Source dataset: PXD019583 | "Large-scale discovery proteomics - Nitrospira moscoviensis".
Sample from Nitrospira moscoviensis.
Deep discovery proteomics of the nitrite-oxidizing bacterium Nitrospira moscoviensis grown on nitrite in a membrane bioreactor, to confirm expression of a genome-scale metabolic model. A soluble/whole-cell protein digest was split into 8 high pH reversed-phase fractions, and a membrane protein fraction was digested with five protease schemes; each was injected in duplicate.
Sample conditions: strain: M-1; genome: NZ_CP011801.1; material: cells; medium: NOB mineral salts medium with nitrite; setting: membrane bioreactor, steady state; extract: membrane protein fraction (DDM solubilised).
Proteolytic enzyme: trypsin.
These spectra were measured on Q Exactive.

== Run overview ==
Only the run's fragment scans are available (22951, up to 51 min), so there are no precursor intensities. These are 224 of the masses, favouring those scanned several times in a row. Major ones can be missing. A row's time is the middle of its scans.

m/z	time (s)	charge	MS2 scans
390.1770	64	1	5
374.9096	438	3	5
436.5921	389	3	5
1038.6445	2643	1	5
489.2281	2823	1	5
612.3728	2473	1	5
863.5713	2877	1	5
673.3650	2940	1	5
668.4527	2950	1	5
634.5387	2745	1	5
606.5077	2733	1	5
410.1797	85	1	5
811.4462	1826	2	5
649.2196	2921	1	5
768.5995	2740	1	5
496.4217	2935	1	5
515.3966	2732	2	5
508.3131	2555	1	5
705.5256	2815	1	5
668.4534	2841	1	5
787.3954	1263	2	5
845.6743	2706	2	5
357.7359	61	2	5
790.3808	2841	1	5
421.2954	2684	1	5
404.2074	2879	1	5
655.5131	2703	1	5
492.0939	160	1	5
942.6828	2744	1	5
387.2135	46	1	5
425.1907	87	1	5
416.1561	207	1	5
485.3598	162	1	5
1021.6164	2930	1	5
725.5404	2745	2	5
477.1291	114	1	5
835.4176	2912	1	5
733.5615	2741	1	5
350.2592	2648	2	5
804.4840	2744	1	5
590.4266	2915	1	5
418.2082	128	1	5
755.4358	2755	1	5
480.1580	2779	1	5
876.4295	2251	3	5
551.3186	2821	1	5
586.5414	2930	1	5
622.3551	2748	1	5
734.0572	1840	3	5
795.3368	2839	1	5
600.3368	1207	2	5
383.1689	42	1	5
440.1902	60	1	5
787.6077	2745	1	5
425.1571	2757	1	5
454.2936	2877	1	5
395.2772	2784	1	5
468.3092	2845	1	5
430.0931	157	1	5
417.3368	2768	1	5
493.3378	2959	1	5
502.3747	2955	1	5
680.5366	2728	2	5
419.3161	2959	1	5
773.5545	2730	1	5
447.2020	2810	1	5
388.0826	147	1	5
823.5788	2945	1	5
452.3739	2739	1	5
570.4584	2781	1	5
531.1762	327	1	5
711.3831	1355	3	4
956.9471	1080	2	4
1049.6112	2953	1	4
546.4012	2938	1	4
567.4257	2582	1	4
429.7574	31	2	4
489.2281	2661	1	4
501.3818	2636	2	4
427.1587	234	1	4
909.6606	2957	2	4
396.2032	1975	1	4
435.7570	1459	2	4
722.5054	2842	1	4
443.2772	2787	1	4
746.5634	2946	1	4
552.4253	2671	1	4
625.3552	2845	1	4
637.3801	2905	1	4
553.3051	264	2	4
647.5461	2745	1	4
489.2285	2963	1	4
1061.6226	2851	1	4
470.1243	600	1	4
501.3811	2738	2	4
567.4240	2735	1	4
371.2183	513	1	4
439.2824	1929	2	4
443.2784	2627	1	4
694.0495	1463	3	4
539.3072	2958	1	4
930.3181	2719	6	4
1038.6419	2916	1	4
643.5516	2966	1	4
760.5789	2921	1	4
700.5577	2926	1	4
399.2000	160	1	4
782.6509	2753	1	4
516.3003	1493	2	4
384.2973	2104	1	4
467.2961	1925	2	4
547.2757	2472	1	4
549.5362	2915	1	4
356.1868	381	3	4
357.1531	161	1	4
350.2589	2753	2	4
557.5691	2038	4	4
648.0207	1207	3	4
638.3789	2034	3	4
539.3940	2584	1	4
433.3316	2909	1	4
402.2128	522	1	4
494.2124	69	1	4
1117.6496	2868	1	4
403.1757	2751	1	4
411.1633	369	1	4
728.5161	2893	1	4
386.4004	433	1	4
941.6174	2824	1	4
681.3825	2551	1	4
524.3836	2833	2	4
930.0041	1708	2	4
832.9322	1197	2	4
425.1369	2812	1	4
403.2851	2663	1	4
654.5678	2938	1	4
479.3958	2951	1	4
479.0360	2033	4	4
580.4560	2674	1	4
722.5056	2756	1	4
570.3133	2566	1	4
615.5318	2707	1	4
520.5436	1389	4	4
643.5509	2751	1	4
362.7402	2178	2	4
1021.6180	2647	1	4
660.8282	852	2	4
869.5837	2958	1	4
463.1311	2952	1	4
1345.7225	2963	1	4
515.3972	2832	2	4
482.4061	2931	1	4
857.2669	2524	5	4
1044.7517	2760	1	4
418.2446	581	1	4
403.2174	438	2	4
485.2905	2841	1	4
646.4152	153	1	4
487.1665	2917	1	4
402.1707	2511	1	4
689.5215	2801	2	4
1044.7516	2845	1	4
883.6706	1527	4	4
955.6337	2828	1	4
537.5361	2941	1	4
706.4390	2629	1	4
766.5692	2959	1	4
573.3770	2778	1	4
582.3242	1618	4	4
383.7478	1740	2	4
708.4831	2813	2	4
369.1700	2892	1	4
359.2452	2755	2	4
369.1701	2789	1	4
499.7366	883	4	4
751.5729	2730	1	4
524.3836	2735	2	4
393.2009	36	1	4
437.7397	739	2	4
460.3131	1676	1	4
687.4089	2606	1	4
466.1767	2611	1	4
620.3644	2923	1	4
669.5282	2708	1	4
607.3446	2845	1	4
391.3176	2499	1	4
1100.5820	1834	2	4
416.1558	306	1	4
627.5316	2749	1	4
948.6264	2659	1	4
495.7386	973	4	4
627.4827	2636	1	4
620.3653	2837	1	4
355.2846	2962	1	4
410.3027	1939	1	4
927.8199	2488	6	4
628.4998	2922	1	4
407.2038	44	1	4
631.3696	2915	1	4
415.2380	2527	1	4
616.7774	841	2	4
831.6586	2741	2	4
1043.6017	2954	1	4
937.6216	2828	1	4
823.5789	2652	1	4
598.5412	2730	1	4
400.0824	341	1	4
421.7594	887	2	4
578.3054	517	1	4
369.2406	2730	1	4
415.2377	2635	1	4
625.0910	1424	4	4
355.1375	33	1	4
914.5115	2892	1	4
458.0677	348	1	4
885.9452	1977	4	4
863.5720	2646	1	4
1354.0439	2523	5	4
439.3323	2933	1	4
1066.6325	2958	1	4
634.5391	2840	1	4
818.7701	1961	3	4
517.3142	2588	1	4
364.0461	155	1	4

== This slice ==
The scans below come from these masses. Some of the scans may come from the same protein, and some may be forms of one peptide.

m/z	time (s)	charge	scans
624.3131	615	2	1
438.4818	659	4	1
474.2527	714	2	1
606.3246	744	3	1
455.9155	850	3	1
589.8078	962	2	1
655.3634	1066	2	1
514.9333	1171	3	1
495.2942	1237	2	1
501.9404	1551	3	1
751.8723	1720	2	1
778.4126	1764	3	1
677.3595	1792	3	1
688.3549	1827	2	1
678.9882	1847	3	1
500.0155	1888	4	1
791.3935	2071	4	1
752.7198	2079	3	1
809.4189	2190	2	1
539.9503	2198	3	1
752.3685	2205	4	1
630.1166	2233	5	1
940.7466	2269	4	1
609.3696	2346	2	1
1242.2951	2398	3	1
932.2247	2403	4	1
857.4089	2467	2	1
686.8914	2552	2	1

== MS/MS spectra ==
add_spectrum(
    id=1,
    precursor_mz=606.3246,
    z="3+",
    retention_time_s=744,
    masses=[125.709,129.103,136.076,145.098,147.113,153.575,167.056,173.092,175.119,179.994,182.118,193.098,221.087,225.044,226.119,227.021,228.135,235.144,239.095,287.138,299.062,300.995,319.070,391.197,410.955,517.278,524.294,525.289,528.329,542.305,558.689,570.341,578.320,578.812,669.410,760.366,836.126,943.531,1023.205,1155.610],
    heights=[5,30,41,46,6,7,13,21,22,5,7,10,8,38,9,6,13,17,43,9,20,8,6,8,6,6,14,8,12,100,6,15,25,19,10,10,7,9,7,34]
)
Leading candidate: TAGGIYVPDSAKEKPQR
Estimated confidence: fairly confident
From: Co-chaperonin GroES (groS, A0A0K2GAU8)
Peak identities: 136.076 [immonium Y], 145.098 [a2], 173.092 [b2], 175.119 [y1], 228.135 [internal-GGI], 287.138 [b4], 391.197 [internal-GGIY], 528.329 [y4], 943.531 [y8], 1155.610 [y10]

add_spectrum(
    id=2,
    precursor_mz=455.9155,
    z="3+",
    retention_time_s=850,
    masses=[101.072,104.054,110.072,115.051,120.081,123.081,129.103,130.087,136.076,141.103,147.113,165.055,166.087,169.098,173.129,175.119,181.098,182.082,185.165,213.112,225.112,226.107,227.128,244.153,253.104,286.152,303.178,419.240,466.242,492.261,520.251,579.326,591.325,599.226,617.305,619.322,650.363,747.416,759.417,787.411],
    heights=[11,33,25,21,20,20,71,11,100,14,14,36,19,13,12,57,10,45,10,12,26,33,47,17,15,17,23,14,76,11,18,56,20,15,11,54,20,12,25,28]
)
Leading candidate: VYRAEPALYQR
Estimated confidence: confident
From: 1,4-alpha-glucan branching enzyme GlgB (glgB, A0A0K2GH17)
Peak identities: 101.072 [immonium Q], 136.076 [immonium Y], 141.103 [internal-PA-CO], 169.098 [internal-PA], 175.119 [y1], 225.112 [y3-NH3++], 286.152 [y2-NH3], 303.178 [y2], 419.240 [b3], 466.242 [y3], 520.251 [internal-YRAE], 579.326 [y4], 591.325 [a5], 619.322 [b5], 650.363 [y5], 747.416 [y6], 759.417 [a7], 787.411 [b7]

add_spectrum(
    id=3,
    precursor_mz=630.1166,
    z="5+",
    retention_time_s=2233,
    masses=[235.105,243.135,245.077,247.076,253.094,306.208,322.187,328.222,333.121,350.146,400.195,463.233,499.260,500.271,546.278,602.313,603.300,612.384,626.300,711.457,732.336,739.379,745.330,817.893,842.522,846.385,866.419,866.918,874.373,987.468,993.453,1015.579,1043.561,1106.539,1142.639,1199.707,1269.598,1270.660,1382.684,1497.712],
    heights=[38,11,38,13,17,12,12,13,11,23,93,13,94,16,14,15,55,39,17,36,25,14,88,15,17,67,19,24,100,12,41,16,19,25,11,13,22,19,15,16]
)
Leading candidate: RGADVMDEITILTPHDLYLFNEGSHFR
Estimated confidence: confident
From: 1,4-alpha-glucan branching enzyme GlgB (glgB, A0A0K2GH17)
Peak identities: 243.135 [internal-EI], 245.077 [internal-DE], 247.076 [internal-MD], 253.094 [internal-HD], 322.187 [y2], 328.222 [internal-ITI], 350.146 [internal-PHD], 400.195 [b4], 463.233 [internal-PHDL], 499.260 [b5], 546.278 [y4], 603.300 [y5], 626.300 [y10-H2O++], 732.336 [y6], 739.379 [internal-PHDLYL], 745.330 [b7], 817.893 [y13++], 846.385 [y7], 866.419 [y14++], 866.918 [y14++ isotope], 874.373 [b8], 993.453 [y8], 1106.539 [y9], 1269.598 [y10], 1382.684 [y11], 1497.712 [y12]

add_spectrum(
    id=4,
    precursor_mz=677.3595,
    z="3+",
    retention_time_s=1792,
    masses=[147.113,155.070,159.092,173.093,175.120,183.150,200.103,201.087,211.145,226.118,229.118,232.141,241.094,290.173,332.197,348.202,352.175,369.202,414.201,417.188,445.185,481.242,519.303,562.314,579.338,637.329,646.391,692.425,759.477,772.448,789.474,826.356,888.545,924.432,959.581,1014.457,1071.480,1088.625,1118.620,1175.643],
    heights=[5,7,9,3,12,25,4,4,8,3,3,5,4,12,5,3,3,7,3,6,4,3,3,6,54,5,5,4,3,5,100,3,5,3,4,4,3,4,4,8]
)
Leading candidate: GGSGWGNLGGVEAVPIPLHGR
Estimated confidence: confident
From: 1,4-alpha-glucan branching enzyme GlgB (glgB, A0A0K2GH17)
Peak identities: 159.092 [immonium W], 173.093 [internal-EA-CO], 175.120 [y1], 183.150 [internal-PI-CO], 201.087 [internal-EA], 211.145 [internal-PI], 229.118 [internal-VE], 232.141 [y2], 241.094 [b4-H2O], 290.173 [y5++], 348.202 [internal-PLH], 352.175 [y3-NH3], 369.202 [y3], 417.188 [a5], 445.185 [b5], 562.314 [y5-NH3], 579.338 [y5], 692.425 [y6], 772.448 [y7-NH3], 789.474 [y7], 826.356 [b10-NH3], 888.545 [y8], 924.432 [b11-H2O], 959.581 [y9], 1071.480 [b12], 1088.625 [y10]

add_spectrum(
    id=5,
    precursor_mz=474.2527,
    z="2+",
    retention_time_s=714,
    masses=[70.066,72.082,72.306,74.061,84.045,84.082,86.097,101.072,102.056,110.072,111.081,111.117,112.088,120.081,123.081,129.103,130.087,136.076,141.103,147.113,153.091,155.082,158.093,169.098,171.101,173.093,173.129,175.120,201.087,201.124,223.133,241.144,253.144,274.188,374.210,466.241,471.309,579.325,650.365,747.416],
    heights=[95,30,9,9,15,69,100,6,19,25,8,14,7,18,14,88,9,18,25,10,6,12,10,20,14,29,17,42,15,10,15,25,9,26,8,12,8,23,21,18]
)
Against scan 2, the neutral mass is about 418.23 Da lighter. The peaks in common include scan 2's y1, y3, y4, y5 and y6. Moved by the same mass: scan 2's b5 to 201.087 (b2 here).
Leading candidate: AEPALYQR
Estimated confidence: confident
From: 1,4-alpha-glucan branching enzyme GlgB (glgB, A0A0K2GH17)
Peak identities: 70.066 [immonium P], 84.045 [immonium E-H2O], 86.097 [immonium L/I], 101.072 [immonium Q], 102.056 [immonium E], 112.088 [immonium R-NH3], 136.076 [immonium Y], 141.103 [internal-PA-CO], 158.093 [y1-NH3], 169.098 [internal-PA], 173.093 [a2], 175.120 [y1], 201.087 [b2], 374.210 [y6++], 466.241 [y3], 579.325 [y4], 650.365 [y5], 747.416 [y6]

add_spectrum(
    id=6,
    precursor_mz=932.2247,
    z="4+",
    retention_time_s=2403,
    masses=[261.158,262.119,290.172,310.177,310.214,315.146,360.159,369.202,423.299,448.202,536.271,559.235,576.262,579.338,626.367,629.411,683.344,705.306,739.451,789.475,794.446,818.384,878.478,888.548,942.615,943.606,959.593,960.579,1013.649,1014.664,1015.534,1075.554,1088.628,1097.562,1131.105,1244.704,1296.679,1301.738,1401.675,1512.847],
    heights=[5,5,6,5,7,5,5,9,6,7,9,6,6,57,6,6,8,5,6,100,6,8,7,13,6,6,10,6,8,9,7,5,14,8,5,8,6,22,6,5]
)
Leading candidate: GGFWQELLNSDATLYGGSGWGNLGGVEAVPIPLHGR as its M+1 isotope
Estimated confidence: fairly confident
From: 1,4-alpha-glucan branching enzyme GlgB (glgB, A0A0K2GH17)
Peak identities: 262.119 [b3], 290.172 [y5++], 310.214 [internal-VPI], 315.146 [internal-WQ], 369.202 [y3], 448.202 [b4], 559.235 [b5-NH3], 576.262 [b5], 579.338 [y5], 705.306 [b6], 789.475 [y7], 818.384 [b7], 888.548 [y8], 959.593 [y9], 1015.534 [y21++], 1088.628 [y10], 1244.704 [y12], 1301.738 [y13]

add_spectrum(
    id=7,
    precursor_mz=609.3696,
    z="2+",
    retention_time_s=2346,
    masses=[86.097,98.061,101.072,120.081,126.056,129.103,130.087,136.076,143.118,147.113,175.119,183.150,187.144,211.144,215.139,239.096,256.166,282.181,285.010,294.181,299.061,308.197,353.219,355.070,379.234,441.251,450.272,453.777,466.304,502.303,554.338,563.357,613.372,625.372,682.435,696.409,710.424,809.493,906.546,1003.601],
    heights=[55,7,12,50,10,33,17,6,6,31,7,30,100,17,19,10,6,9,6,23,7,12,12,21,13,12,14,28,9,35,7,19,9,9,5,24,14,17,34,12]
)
Leading candidate: TLPPLAALFFK
Estimated confidence: confident
From: 1,4-alpha-glucan branching enzyme GlgB (glgB, A0A0K2GH17)
Peak identities: 86.097 [immonium L/I], 120.081 [immonium F], 129.103 [y1-H2O], 130.087 [y1-NH3], 147.113 [y1], 183.150 [internal-LP-CO], 187.144 [a2], 211.144 [internal-LP], 215.139 [b2], 256.166 [internal-LAA], 282.181 [internal-PLA], 294.181 [y2], 308.197 [internal-LPP], 353.219 [internal-PLAA], 379.234 [internal-PPLA], 441.251 [y3], 450.272 [internal-PPLAA], 453.777 [y8++], 466.304 [internal-PLAAL], 502.303 [y9++], 554.338 [y4], 563.357 [internal-PPLAAL], 613.372 [internal-PLAALF], 625.372 [y5], 696.409 [y6], 809.493 [y7], 906.546 [y8], 1003.601 [y9]

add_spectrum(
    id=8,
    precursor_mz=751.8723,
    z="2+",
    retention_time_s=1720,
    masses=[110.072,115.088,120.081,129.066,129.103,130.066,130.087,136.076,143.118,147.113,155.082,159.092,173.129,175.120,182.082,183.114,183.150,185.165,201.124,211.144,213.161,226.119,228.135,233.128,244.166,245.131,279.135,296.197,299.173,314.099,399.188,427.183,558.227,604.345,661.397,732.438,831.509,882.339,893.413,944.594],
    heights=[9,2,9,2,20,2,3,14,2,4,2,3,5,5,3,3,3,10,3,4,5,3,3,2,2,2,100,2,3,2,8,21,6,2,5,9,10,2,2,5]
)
Leading candidate: no confident match

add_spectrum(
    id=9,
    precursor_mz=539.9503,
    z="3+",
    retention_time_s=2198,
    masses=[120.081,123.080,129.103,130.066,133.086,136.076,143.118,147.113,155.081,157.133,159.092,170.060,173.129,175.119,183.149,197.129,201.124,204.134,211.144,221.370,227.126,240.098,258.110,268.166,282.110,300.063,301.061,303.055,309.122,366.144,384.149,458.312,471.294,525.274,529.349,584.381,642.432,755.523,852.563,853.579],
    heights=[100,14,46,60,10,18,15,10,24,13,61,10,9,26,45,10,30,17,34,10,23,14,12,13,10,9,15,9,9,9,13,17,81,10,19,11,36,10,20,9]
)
Leading candidate: EQSGIWEGFIPGIGK
Estimated confidence: fairly confident
From: 1,4-alpha-glucan branching enzyme GlgB (glgB, A0A0K2GH17)
Peak identities: 120.081 [immonium F], 129.103 [y1-H2O], 147.113 [y1], 159.092 [immonium W], 204.134 [y2], 240.098 [b2-H2O], 258.110 [b2], 268.166 [internal-IPG], 384.149 [b4-H2O], 471.294 [y5], 584.381 [y6]
Probably co-isolated: EVPLLALIGR [z=2] - 175.119 [y1], 458.312 [y4], 529.349 [y5], 642.432 [y6], 852.563 [y8]

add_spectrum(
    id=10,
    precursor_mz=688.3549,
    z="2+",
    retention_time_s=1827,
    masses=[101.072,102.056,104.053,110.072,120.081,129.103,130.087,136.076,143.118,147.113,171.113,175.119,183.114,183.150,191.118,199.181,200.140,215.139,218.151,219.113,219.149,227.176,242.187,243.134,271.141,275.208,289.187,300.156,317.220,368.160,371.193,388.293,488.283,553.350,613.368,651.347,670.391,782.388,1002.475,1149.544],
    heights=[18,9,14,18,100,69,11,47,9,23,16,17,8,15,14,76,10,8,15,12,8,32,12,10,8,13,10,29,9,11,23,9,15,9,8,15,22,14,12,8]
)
Leading candidate: LLFGYMYAQAAK
Estimated confidence: fairly confident
From: 1,4-alpha-glucan branching enzyme GlgB (glgB, A0A0K2GH17)
Peak identities: 101.072 [immonium Q], 104.053 [immonium M], 120.081 [immonium F], 129.103 [y1-H2O], 130.087 [y1-NH3], 136.076 [immonium Y], 147.113 [y1], 199.181 [a2], 200.140 [y2-H2O], 218.151 [y2], 227.176 [b2], 271.141 [internal-AQA], 289.187 [y3], 368.160 [internal-FGY], 488.283 [y5], 651.347 [y6], 782.388 [y7], 1002.475 [y9], 1149.544 [y10]

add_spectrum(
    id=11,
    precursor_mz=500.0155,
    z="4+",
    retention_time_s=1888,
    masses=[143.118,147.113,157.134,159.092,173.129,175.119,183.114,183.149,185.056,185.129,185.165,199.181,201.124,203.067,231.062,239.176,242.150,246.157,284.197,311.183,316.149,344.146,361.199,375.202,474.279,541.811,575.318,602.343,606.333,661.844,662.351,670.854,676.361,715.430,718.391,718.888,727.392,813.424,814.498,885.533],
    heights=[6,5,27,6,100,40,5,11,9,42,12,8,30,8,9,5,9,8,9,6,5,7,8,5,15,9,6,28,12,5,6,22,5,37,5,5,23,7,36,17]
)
Leading candidate: TVDDIIEELRHTTVAER
Estimated confidence: confident
From: Sulfate adenylyltransferase subunit 2 (cysD, A0A0K2G762)
Peak identities: 173.129 [a2], 175.119 [y1], 183.114 [b2-H2O], 201.124 [b2], 203.067 [internal-DD-CO], 231.062 [internal-DD], 316.149 [b3], 344.146 [internal-DDI], 375.202 [y3], 541.811 [y9++], 575.318 [y5], 606.333 [y10++], 661.844 [y11-H2O++], 662.351 [y11-H2O++ isotope], 670.854 [y11++], 676.361 [y6], 718.391 [y12-H2O++], 718.888 [y12-NH3++], 727.392 [y12++], 813.424 [y7]

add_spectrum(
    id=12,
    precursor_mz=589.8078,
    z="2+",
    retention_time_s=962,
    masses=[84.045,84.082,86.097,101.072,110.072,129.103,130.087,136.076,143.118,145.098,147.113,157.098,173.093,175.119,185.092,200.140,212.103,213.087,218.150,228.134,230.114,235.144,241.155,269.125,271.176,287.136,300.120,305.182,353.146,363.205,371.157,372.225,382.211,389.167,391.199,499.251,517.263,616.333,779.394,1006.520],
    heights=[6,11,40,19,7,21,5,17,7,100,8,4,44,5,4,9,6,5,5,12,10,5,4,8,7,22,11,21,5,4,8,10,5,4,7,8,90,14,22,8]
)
Compared with scan 1, this peptide measures about 638.35 Da lighter. Shared peaks include scan 1's b2 and b4. Moved by the same mass: scan 1's y8 to 305.182 (y3 here), y10 to 517.263 (y5 here).
Leading candidate: TAGGIYVPDSAK
Estimated confidence: confident
From: Co-chaperonin GroES (groS, A0A0K2GAU8)
Peak identities: 84.082 [immonium K-NH3], 86.097 [immonium L/I], 129.103 [y1-H2O], 130.087 [y1-NH3], 136.076 [immonium Y], 145.098 [a2], 147.113 [y1], 173.093 [b2], 185.092 [internal-PD-CO], 200.140 [y2-H2O], 212.103 [b3-H2O], 213.087 [internal-PD], 218.150 [y2], 228.134 [internal-GGI], 230.114 [b3], 269.125 [b4-H2O], 287.136 [b4], 300.120 [internal-PDS], 305.182 [y3], 371.157 [internal-PDSA], 382.211 [b5-H2O], 391.199 [internal-GGIY], 499.251 [y5-H2O], 517.263 [y5], 616.333 [y6], 779.394 [y7], 1006.520 [y10]

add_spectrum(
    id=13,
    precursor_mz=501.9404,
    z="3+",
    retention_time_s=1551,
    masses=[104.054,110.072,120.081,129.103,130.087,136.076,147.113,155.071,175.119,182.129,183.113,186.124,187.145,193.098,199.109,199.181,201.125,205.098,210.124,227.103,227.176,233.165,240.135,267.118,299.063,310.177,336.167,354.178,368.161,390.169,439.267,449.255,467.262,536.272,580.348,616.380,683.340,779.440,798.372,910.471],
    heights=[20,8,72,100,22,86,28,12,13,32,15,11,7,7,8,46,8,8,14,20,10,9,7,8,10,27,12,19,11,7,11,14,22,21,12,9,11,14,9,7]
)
Relative to scan 10, the neutral mass is about 128.10 Da heavier. Recurring here: scan 10's b2 and y1. Shifted by that mass: scan 10's y5 to 616.380 (y6 here), y6 to 779.440 (y7 here), y7 to 910.471 (y8 here).
Leading candidate: LLFGYMYAQAAKK
Estimated confidence: fairly confident
From: 1,4-alpha-glucan branching enzyme GlgB (glgB, A0A0K2GH17)
Peak identities: 104.054 [immonium M], 120.081 [immonium F], 129.103 [y1-H2O], 130.087 [y1-NH3], 136.076 [immonium Y], 147.113 [y1], 199.181 [a2], 205.098 [internal-FG], 227.176 [b2], 368.161 [internal-FGY], 616.380 [y6], 779.440 [y7], 910.471 [y8]

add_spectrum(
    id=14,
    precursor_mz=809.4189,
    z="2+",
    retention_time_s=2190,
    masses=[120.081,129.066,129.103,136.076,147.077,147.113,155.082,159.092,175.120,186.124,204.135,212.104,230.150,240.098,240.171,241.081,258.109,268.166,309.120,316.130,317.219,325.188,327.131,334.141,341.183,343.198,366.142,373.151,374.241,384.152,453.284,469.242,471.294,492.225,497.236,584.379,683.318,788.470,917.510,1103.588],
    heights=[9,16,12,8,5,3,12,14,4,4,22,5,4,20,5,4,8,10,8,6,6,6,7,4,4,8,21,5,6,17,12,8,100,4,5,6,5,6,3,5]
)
The same neutral mass as scan 9, at another charge and at about the same time. Shared peaks include that scan's b2, y1, y2, y5 and y6.
Leading candidate: EQSGIWEGFIPGIGK
Estimated confidence: confident
From: 1,4-alpha-glucan branching enzyme GlgB (glgB, A0A0K2GH17)
Peak identities: 120.081 [immonium F], 129.103 [y1-H2O], 147.113 [y1], 155.082 [internal-PG], 159.092 [immonium W], 186.124 [y2-H2O], 204.135 [y2], 240.098 [b2-H2O], 241.081 [b2-NH3], 258.109 [b2], 268.166 [internal-IPG], 316.130 [internal-WE], 317.219 [y3], 325.188 [internal-PGIG], 327.131 [b3-H2O], 334.141 [internal-EGF], 373.151 [internal-WEG], 374.241 [y4], 384.152 [b4-H2O], 471.294 [y5], 497.236 [b5-H2O], 584.379 [y6], 683.318 [b6-H2O], 788.470 [y8], 917.510 [y9], 1103.588 [y10]

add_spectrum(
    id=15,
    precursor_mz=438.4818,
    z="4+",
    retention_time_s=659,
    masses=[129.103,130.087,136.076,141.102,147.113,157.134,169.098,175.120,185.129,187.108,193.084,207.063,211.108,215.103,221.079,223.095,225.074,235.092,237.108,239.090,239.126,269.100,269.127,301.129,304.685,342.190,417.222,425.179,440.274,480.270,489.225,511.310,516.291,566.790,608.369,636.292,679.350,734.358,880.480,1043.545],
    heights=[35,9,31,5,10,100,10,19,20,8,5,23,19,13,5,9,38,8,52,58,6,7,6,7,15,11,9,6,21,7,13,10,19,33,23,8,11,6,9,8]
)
Leading candidate: AIVDATHYASNPAHRK
Estimated confidence: confident
From: Putative nitrate ABC transporter, nitrate binding protein NrtA (NITMOv2_1271, A0A0K2GA00)
Peak identities: 129.103 [y1-H2O], 130.087 [y1-NH3], 136.076 [immonium Y], 147.113 [y1], 157.134 [a2], 185.129 [b2], 304.685 [y5++], 425.179 [internal-DATH], 440.274 [y3], 511.310 [y4], 608.369 [y5], 734.358 [y13++], 880.480 [y8], 1043.545 [y9]

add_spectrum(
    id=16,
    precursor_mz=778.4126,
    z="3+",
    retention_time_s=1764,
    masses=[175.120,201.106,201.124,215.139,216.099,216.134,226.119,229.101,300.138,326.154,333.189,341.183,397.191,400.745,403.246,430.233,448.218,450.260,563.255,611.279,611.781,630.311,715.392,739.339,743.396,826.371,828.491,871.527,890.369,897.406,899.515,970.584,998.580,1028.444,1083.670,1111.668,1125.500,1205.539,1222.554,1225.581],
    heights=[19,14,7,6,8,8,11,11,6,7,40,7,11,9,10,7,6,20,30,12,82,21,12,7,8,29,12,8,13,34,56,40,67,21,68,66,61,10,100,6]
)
Leading candidate: VFRPQSIAVLPPMASQYDSAR
Estimated confidence: confident
From: Lipoprotein (NITMOv2_2289, A0A0K2GCM1)
Peak identities: 175.120 [y1], 201.106 [internal-PM-CO], 201.124 [internal-SI], 216.099 [y4-NH3++], 226.119 [internal-PQ], 229.101 [internal-PM], 300.138 [internal-PMA], 326.154 [internal-PPM], 333.189 [y3], 397.191 [internal-PPMA], 403.246 [b3], 448.218 [y4], 450.260 [b8++], 563.255 [y10++], 611.279 [y5], 611.781 [y11++], 715.392 [b6], 739.339 [y6], 826.371 [y7], 897.406 [y8], 899.515 [b8], 970.584 [a9], 998.580 [b9], 1028.444 [y9], 1083.670 [a10], 1111.668 [b10], 1125.500 [y10], 1205.539 [y11-NH3], 1222.554 [y11]

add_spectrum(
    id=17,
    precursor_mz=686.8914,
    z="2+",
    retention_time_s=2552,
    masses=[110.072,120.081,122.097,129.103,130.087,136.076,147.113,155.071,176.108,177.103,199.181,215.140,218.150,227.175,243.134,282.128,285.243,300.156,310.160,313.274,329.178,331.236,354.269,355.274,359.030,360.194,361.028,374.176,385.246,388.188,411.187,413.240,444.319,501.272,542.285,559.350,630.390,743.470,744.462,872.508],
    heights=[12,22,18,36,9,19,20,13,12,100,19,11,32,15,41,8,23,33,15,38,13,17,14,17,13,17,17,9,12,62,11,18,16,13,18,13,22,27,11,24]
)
Leading candidate: (pyro)-QYLLELADLLAK
Estimated confidence: confident
From: DUF4112 domain-containing protein (NITMOv2_1185, A0A0K2G9S6)
Peak identities: 129.103 [y1-H2O], 130.087 [y1-NH3], 136.076 [immonium Y], 147.113 [y1], 218.150 [y2], 300.156 [internal-LAD], 331.236 [y3], 360.194 [a3], 388.188 [b3], 413.240 [internal-LADL], 444.319 [y4], 501.272 [b4], 559.350 [y5], 630.390 [y6], 743.470 [y7], 872.508 [y8]

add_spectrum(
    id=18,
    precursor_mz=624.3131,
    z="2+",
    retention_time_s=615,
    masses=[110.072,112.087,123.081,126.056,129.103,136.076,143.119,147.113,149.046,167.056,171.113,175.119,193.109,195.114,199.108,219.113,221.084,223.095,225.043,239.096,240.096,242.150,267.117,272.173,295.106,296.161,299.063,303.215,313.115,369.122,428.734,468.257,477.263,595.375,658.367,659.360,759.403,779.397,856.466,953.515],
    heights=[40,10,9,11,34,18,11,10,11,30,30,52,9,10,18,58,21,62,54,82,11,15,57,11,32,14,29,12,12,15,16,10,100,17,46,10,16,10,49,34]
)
Leading candidate: YMPPTPNSGKR
Estimated confidence: confident
From: Lipoprotein (NITMOv2_2289, A0A0K2GCM1)
Peak identities: 112.087 [immonium R-NH3], 136.076 [immonium Y], 171.113 [internal-PT-CO], 175.119 [y1], 195.114 [internal-PP], 199.108 [internal-PT], 267.117 [a2], 295.106 [b2], 296.161 [internal-PPT], 303.215 [y2], 428.734 [y8++], 468.257 [y9-H2O++], 477.263 [y9++], 658.367 [y6], 759.403 [y7], 856.466 [y8], 953.515 [y9]

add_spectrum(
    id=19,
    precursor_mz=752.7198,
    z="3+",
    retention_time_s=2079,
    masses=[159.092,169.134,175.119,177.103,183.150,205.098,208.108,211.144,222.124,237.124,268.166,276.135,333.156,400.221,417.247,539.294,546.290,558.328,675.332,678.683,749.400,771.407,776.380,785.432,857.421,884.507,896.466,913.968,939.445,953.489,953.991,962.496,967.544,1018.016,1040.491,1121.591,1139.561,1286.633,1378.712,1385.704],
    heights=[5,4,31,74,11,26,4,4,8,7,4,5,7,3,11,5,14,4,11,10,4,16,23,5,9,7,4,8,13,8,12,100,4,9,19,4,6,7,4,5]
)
Leading candidate: GFQPLGDRVFVTYTEELER
Estimated confidence: confident
From: Co-chaperonin GroES (groS, A0A0K2GAU8)
Peak identities: 175.119 [y1], 177.103 [a2], 183.150 [internal-PL-CO], 205.098 [b2], 211.144 [internal-PL], 268.166 [internal-PLG], 276.135 [internal-FQ], 333.156 [b3], 400.221 [y3-NH3], 417.247 [y3], 539.294 [internal-PLGDR], 546.290 [y4], 675.332 [y5], 771.407 [y12++], 776.380 [y6], 857.421 [y14++], 913.968 [y15++], 939.445 [y7], 953.489 [b9-NH3], 953.991 [y16-NH3++], 962.496 [y16++], 1018.016 [y17-NH3++], 1040.491 [y8], 1139.561 [y9], 1286.633 [y10], 1385.704 [y11]

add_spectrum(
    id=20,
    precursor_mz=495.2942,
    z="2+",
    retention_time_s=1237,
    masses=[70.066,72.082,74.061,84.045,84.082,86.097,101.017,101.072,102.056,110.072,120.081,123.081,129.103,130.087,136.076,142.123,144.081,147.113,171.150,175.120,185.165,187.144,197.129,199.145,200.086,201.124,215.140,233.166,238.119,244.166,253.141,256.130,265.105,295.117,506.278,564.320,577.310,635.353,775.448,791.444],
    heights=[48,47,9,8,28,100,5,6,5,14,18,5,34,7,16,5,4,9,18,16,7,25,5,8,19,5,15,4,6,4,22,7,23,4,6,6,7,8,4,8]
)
Leading candidate: TLLIYNPR
Estimated confidence: leaning
From: IrrE N-terminal-like domain-containing protein (NITMOv2_2936, A0A0K2GEG0), if the peptide is right
Peak identities: 70.066 [immonium P], 74.061 [a1], 86.097 [immonium L/I], 136.076 [immonium Y], 175.120 [y1], 187.144 [a2], 197.129 [b2-H2O], 215.140 [b2], 775.448 [y6]

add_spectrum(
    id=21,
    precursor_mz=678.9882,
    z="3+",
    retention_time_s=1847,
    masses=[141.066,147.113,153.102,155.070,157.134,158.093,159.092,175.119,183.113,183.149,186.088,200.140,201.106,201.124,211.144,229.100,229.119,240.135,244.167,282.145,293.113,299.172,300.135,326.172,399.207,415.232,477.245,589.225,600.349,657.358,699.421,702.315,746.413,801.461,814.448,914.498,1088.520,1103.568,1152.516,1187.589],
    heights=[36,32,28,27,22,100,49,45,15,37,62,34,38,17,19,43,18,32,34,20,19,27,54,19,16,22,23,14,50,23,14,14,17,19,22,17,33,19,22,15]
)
Leading candidate: NALDAPMAVYEM(ox)HVGSWK
Estimated confidence: fairly confident
From: 1,4-alpha-glucan branching enzyme GlgB (glgB, A0A0K2GH17)
Peak identities: 147.113 [y1], 158.093 [a2], 159.092 [immonium W], 186.088 [b2], 282.145 [b3-NH3], 299.172 [b3], 399.207 [internal-PMAV], 477.245 [y4], 1088.520 [y9-CH4SO], 1152.516 [y9], 1187.589 [y10-CH4SO]

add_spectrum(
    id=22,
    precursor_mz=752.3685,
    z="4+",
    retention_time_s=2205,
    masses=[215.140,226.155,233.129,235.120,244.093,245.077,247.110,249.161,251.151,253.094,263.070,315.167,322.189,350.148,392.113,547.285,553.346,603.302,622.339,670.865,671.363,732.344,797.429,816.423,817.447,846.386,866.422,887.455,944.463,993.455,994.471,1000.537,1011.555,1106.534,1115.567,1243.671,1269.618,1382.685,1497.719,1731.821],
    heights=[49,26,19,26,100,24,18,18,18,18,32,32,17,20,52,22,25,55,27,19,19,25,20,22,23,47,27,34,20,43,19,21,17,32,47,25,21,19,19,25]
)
Compared with scan 3, this peptide measures about 140.10 Da lighter. Recurring here: scan 3's y6, y7, y8, y9, y10, y11, y12 and y14++.
Leading candidate: GADVM(ox)DEITILTPHDLYLFNEGSHFR
Estimated confidence: fairly confident
From: 1,4-alpha-glucan branching enzyme GlgB (glgB, A0A0K2GH17)
Peak identities: 244.093 [b3], 322.189 [y2], 350.148 [internal-PHD], 392.113 [internal-M(ox)DE], 603.302 [y5], 732.344 [y6], 846.386 [y7], 866.422 [y14++], 993.455 [y8], 1106.534 [y9], 1269.618 [y10], 1382.685 [y11], 1497.719 [y12], 1731.821 [y14]

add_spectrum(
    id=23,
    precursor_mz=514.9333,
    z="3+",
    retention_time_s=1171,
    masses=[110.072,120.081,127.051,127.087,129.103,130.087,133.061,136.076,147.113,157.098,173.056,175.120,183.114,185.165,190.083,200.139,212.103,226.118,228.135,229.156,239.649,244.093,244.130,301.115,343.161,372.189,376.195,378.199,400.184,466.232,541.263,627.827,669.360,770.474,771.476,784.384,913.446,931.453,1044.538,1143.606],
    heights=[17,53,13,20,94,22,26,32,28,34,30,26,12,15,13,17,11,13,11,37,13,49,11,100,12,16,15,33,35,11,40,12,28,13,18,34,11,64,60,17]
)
Leading candidate: VGDQVLFDKYSGSK
Estimated confidence: confident
From: Co-chaperonin GroES (groS, A0A0K2GAU8)
Peak identities: 120.081 [immonium F], 129.103 [a2], 130.087 [y1-NH3], 136.076 [immonium Y], 147.113 [y1], 157.098 [b2], 173.056 [internal-GD], 200.139 [internal-QV-CO], 228.135 [internal-QV], 244.093 [internal-DQ], 244.130 [a3], 301.115 [internal-GDQ], 343.161 [internal-DQV], 372.189 [a4], 378.199 [y4], 400.184 [b4], 466.232 [y8++], 541.263 [y5], 627.827 [y11-NH3++], 669.360 [y6], 784.384 [y7], 913.446 [y8-H2O], 931.453 [y8], 1044.538 [y9], 1143.606 [y10]

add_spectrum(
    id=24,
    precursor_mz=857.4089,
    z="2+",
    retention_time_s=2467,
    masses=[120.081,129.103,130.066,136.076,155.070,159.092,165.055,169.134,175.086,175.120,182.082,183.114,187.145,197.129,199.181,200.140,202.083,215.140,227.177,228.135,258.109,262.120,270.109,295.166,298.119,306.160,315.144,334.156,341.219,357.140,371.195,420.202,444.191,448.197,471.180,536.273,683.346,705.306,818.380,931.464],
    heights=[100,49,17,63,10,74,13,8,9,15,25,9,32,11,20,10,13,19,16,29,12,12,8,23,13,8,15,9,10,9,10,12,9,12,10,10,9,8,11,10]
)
Leading candidate: GGFWQELLNSDATLY
Estimated confidence: confident
From: 1,4-alpha-glucan branching enzyme GlgB (glgB, A0A0K2GH17)
Peak identities: 120.081 [immonium F], 136.076 [immonium Y], 159.092 [immonium W], 182.082 [y1], 187.145 [internal-TL-CO], 197.129 [internal-TL-H2O], 199.181 [internal-LL-CO], 200.140 [internal-LN-CO], 202.083 [internal-NS], 215.140 [internal-TL], 227.177 [internal-LL], 228.135 [internal-LN], 258.109 [internal-QE], 262.120 [b3], 295.166 [y2], 306.160 [internal-FW-CO], 315.144 [internal-WQ], 334.156 [internal-FW], 341.219 [internal-LLN], 371.195 [internal-QEL], 420.202 [a4], 444.191 [internal-WQE], 448.197 [b4], 705.306 [b6], 818.380 [b7], 931.464 [b8]

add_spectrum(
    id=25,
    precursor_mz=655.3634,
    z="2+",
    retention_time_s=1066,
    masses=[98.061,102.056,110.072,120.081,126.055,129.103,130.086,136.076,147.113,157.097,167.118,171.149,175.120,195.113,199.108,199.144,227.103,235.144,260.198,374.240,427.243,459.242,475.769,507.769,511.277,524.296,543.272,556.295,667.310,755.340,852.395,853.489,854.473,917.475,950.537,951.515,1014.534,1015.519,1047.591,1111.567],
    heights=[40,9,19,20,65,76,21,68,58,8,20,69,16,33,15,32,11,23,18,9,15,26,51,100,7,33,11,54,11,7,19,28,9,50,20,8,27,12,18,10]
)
Leading candidate: VVPPPEM(ox)VANLK
Estimated confidence: confident
From: Putative nitrate ABC transporter, nitrate binding protein NrtA (NITMOv2_1271, A0A0K2GA00)
Peak identities: 102.056 [immonium E], 129.103 [y1-H2O], 130.086 [y1-NH3], 147.113 [y1], 167.118 [internal-PP-CO], 171.149 [a2], 195.113 [internal-PP], 199.108 [internal-PE-CO], 199.144 [b2], 227.103 [internal-PE], 260.198 [y2], 374.240 [y3], 427.243 [y8-CH4SO++], 459.242 [y8++], 475.769 [y9-CH4SO++], 507.769 [y9++], 524.296 [y10-CH4SO++], 556.295 [y10++], 667.310 [internal-PPPEM(ox)V], 917.475 [y8], 950.537 [y9-CH4SO], 1014.534 [y9], 1047.591 [y10-CH4SO]

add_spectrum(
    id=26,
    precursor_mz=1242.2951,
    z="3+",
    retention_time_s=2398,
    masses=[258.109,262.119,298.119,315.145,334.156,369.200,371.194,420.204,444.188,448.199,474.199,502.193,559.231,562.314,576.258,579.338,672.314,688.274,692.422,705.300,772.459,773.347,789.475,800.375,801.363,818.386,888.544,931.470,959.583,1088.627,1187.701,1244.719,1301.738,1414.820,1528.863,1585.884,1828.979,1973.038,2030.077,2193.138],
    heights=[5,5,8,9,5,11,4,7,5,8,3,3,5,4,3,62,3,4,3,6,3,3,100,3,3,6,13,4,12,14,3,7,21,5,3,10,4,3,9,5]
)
Relative to scan 4, this peptide measures about 1694.81 Da heavier. The peaks in common include that scan's y3, y5, y6, y7, y8, y9 and y10.
Leading candidate: GGFWQELLNSDATLYGGSGWGNLGGVEAVPIPLHGR
Estimated confidence: confident
From: 1,4-alpha-glucan branching enzyme GlgB (glgB, A0A0K2GH17)
Peak identities: 258.109 [internal-QE], 262.119 [b3], 315.145 [internal-WQ], 334.156 [internal-FW], 369.200 [y3], 371.194 [internal-QEL], 420.204 [a4], 444.188 [internal-WQE], 448.199 [b4], 559.231 [b5-NH3], 562.314 [y5-NH3], 576.258 [b5], 579.338 [y5], 688.274 [b6-NH3], 692.422 [y6], 705.300 [b6], 789.475 [y7], 800.375 [b7-H2O], 801.363 [b7-NH3], 818.386 [b7], 888.544 [y8], 931.470 [b8], 959.583 [y9], 1088.627 [y10], 1187.701 [y11], 1244.719 [y12], 1301.738 [y13], 1414.820 [y14], 1528.863 [y15], 1585.884 [y16], 1828.979 [y18], 1973.038 [y20], 2030.077 [y21], 2193.138 [y22]

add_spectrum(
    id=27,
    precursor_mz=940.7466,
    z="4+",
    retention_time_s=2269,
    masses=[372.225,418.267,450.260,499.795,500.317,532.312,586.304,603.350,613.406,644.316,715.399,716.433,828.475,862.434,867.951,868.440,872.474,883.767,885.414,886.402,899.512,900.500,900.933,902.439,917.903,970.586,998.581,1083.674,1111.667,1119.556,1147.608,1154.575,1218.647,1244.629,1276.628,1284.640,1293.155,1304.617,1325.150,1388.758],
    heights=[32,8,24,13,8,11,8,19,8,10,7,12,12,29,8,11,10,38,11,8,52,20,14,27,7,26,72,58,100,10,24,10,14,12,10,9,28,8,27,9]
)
Relative to scan 16, the neutral mass is about 1426.74 Da heavier. Shared peaks include that scan's b8, b8++, b9 and b10. Moved by the same mass, divided by the ion's charge: scan 16's y10++ to 1276.628 (y23++ here), y11++ to 1325.150 (y24++ here).
Leading candidate: VFRPQSIAVLPPM(ox)ASQYDSAREDIQEVIANSLAK
Estimated confidence: fairly confident
From: Lipoprotein (NITMOv2_2289, A0A0K2GCM1)
Peak identities: 418.267 [y4], 450.260 [b8++], 499.795 [b9++], 532.312 [y5], 603.350 [y6], 716.433 [y7], 828.475 [b7], 872.474 [y16++], 883.767 [y24+++], 899.512 [b8], 970.586 [a9], 998.581 [b9], 1083.674 [a10], 1111.667 [b10], 1154.575 [y21++], 1244.629 [y23-CH4SO++], 1276.628 [y23++], 1293.155 [y24-CH4SO++], 1325.150 [y24++]

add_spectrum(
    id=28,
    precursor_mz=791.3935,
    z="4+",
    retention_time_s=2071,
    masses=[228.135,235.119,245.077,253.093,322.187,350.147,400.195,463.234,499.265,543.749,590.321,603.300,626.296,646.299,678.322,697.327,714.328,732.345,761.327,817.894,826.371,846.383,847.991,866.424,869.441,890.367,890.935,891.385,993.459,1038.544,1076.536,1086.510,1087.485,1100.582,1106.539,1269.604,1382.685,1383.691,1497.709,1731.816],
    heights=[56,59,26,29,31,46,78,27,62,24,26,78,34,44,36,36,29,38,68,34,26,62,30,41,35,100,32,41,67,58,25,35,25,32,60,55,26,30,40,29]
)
Relative to scan 3, the neutral mass is about 16.00 Da heavier. Recurring here: scan 3's y7, y8, y9, y10, y11, y12, y13++ and y14++. Shifted by that mass: scan 3's b7 to 761.327, b8 to 890.367.
Leading candidate: RGADVM(ox)DEITILTPHDLYLFNEGSHFR
Estimated confidence: confident
From: 1,4-alpha-glucan branching enzyme GlgB (glgB, A0A0K2GH17)
Peak identities: 235.119 [internal-PH], 245.077 [internal-DE], 253.093 [internal-HD], 322.187 [y2], 350.147 [internal-PHD], 400.195 [b4], 463.234 [internal-PHDL], 499.265 [b5], 543.749 [b10-H2O++], 603.300 [y5], 626.296 [y10-H2O++], 646.299 [b6], 697.327 [b7-CH4SO], 714.328 [y6-H2O], 732.345 [y6], 761.327 [b7], 817.894 [y13++], 826.371 [b8-CH4SO], 846.383 [y7], 866.424 [y14++], 890.367 [b8], 890.935 [b16++], 993.459 [y8], 1076.536 [b19-H2O++], 1087.485 [b10-NH3], 1106.539 [y9], 1269.604 [y10], 1382.685 [y11], 1383.691 [y11 isotope], 1497.709 [y12], 1731.816 [y14]

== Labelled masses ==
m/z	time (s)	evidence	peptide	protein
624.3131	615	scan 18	YMPPTPNSGKR	Lipoprotein (A0A0K2GCM1)
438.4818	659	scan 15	AIVDATHYASNPAHRK	Putative nitrate ABC transporter, nitrate binding protein NrtA (A0A0K2GA00)
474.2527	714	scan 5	AEPALYQR	glgB
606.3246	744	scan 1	TAGGIYVPDSAKEKPQR	groS
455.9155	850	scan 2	VYRAEPALYQR	glgB
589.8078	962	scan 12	TAGGIYVPDSAK	groS
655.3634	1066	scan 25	VVPPPEM(ox)VANLK	Putative nitrate ABC transporter, nitrate binding protein NrtA (A0A0K2GA00)
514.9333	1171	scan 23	VGDQVLFDKYSGSK	groS
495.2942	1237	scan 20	TLLIYNPR (uncertain)	IrrE N-terminal-like domain-containing protein (A0A0K2GEG0), if the peptide is right
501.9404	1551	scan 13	LLFGYMYAQAAKK	glgB
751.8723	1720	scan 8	unassigned	-
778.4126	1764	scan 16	VFRPQSIAVLPPMASQYDSAR	Lipoprotein (A0A0K2GCM1)
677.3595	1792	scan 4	GGSGWGNLGGVEAVPIPLHGR	glgB
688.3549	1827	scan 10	LLFGYMYAQAAK	glgB
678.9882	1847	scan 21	NALDAPMAVYEM(ox)HVGSWK	glgB
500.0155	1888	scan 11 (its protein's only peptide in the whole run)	TVDDIIEELRHTTVAER	cysD (rests on one peptide)
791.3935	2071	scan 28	RGADVM(ox)DEITILTPHDLYLFNEGSHFR	glgB
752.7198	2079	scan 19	GFQPLGDRVFVTYTEELER	groS
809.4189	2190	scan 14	EQSGIWEGFIPGIGK	glgB
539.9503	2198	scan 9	EQSGIWEGFIPGIGK	glgB
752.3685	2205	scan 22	GADVM(ox)DEITILTPHDLYLFNEGSHFR	glgB
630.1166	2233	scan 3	RGADVMDEITILTPHDLYLFNEGSHFR	glgB
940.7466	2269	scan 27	VFRPQSIAVLPPM(ox)ASQYDSAREDIQEVIANSLAK	Lipoprotein (A0A0K2GCM1)
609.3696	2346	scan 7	TLPPLAALFFK	glgB
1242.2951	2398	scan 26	GGFWQELLNSDATLYGGSGWGNLGGVEAVPIPLHGR	glgB
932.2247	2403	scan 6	GGFWQELLNSDATLYGGSGWGNLGGVEAVPIPLHGR as its M+1 isotope	glgB
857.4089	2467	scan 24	GGFWQELLNSDATLY	glgB
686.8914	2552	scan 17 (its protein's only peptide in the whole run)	(pyro)-QYLLELADLLAK	DUF4112 domain-containing protein (A0A0K2G9S6) (rests on one peptide)

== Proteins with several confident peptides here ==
- Scans 1, 12, 19 and 23: 4 peptides of Co-chaperonin GroES (groS, A0A0K2GAU8). These scans cover residues 14-49 and 64-77 of its 99 residues.
- Scans 2, 3, 4, 5, 6, 7, 9, 10, 13, 14, 21, 22, 24, 26 and 28: 12 peptides of 1,4-alpha-glucan branching enzyme GlgB (glgB, A0A0K2GH17). These scans cover residues 6-32, 82-96, 153-170, 469-481, 524-534, 588-623 and 630-640 of its 645 residues.
- Scans 15 and 25: 2 peptides of Putative nitrate ABC transporter, nitrate binding protein NrtA (NITMOv2_1271, A0A0K2GA00). These scans cover residues 243-254 and 315-330 of its 458 residues.
- Scans 16, 18 and 27: 3 peptides of Lipoprotein (NITMOv2_2289, A0A0K2GCM1). These scans cover residues 37-70 and 195-205 of its 205 residues.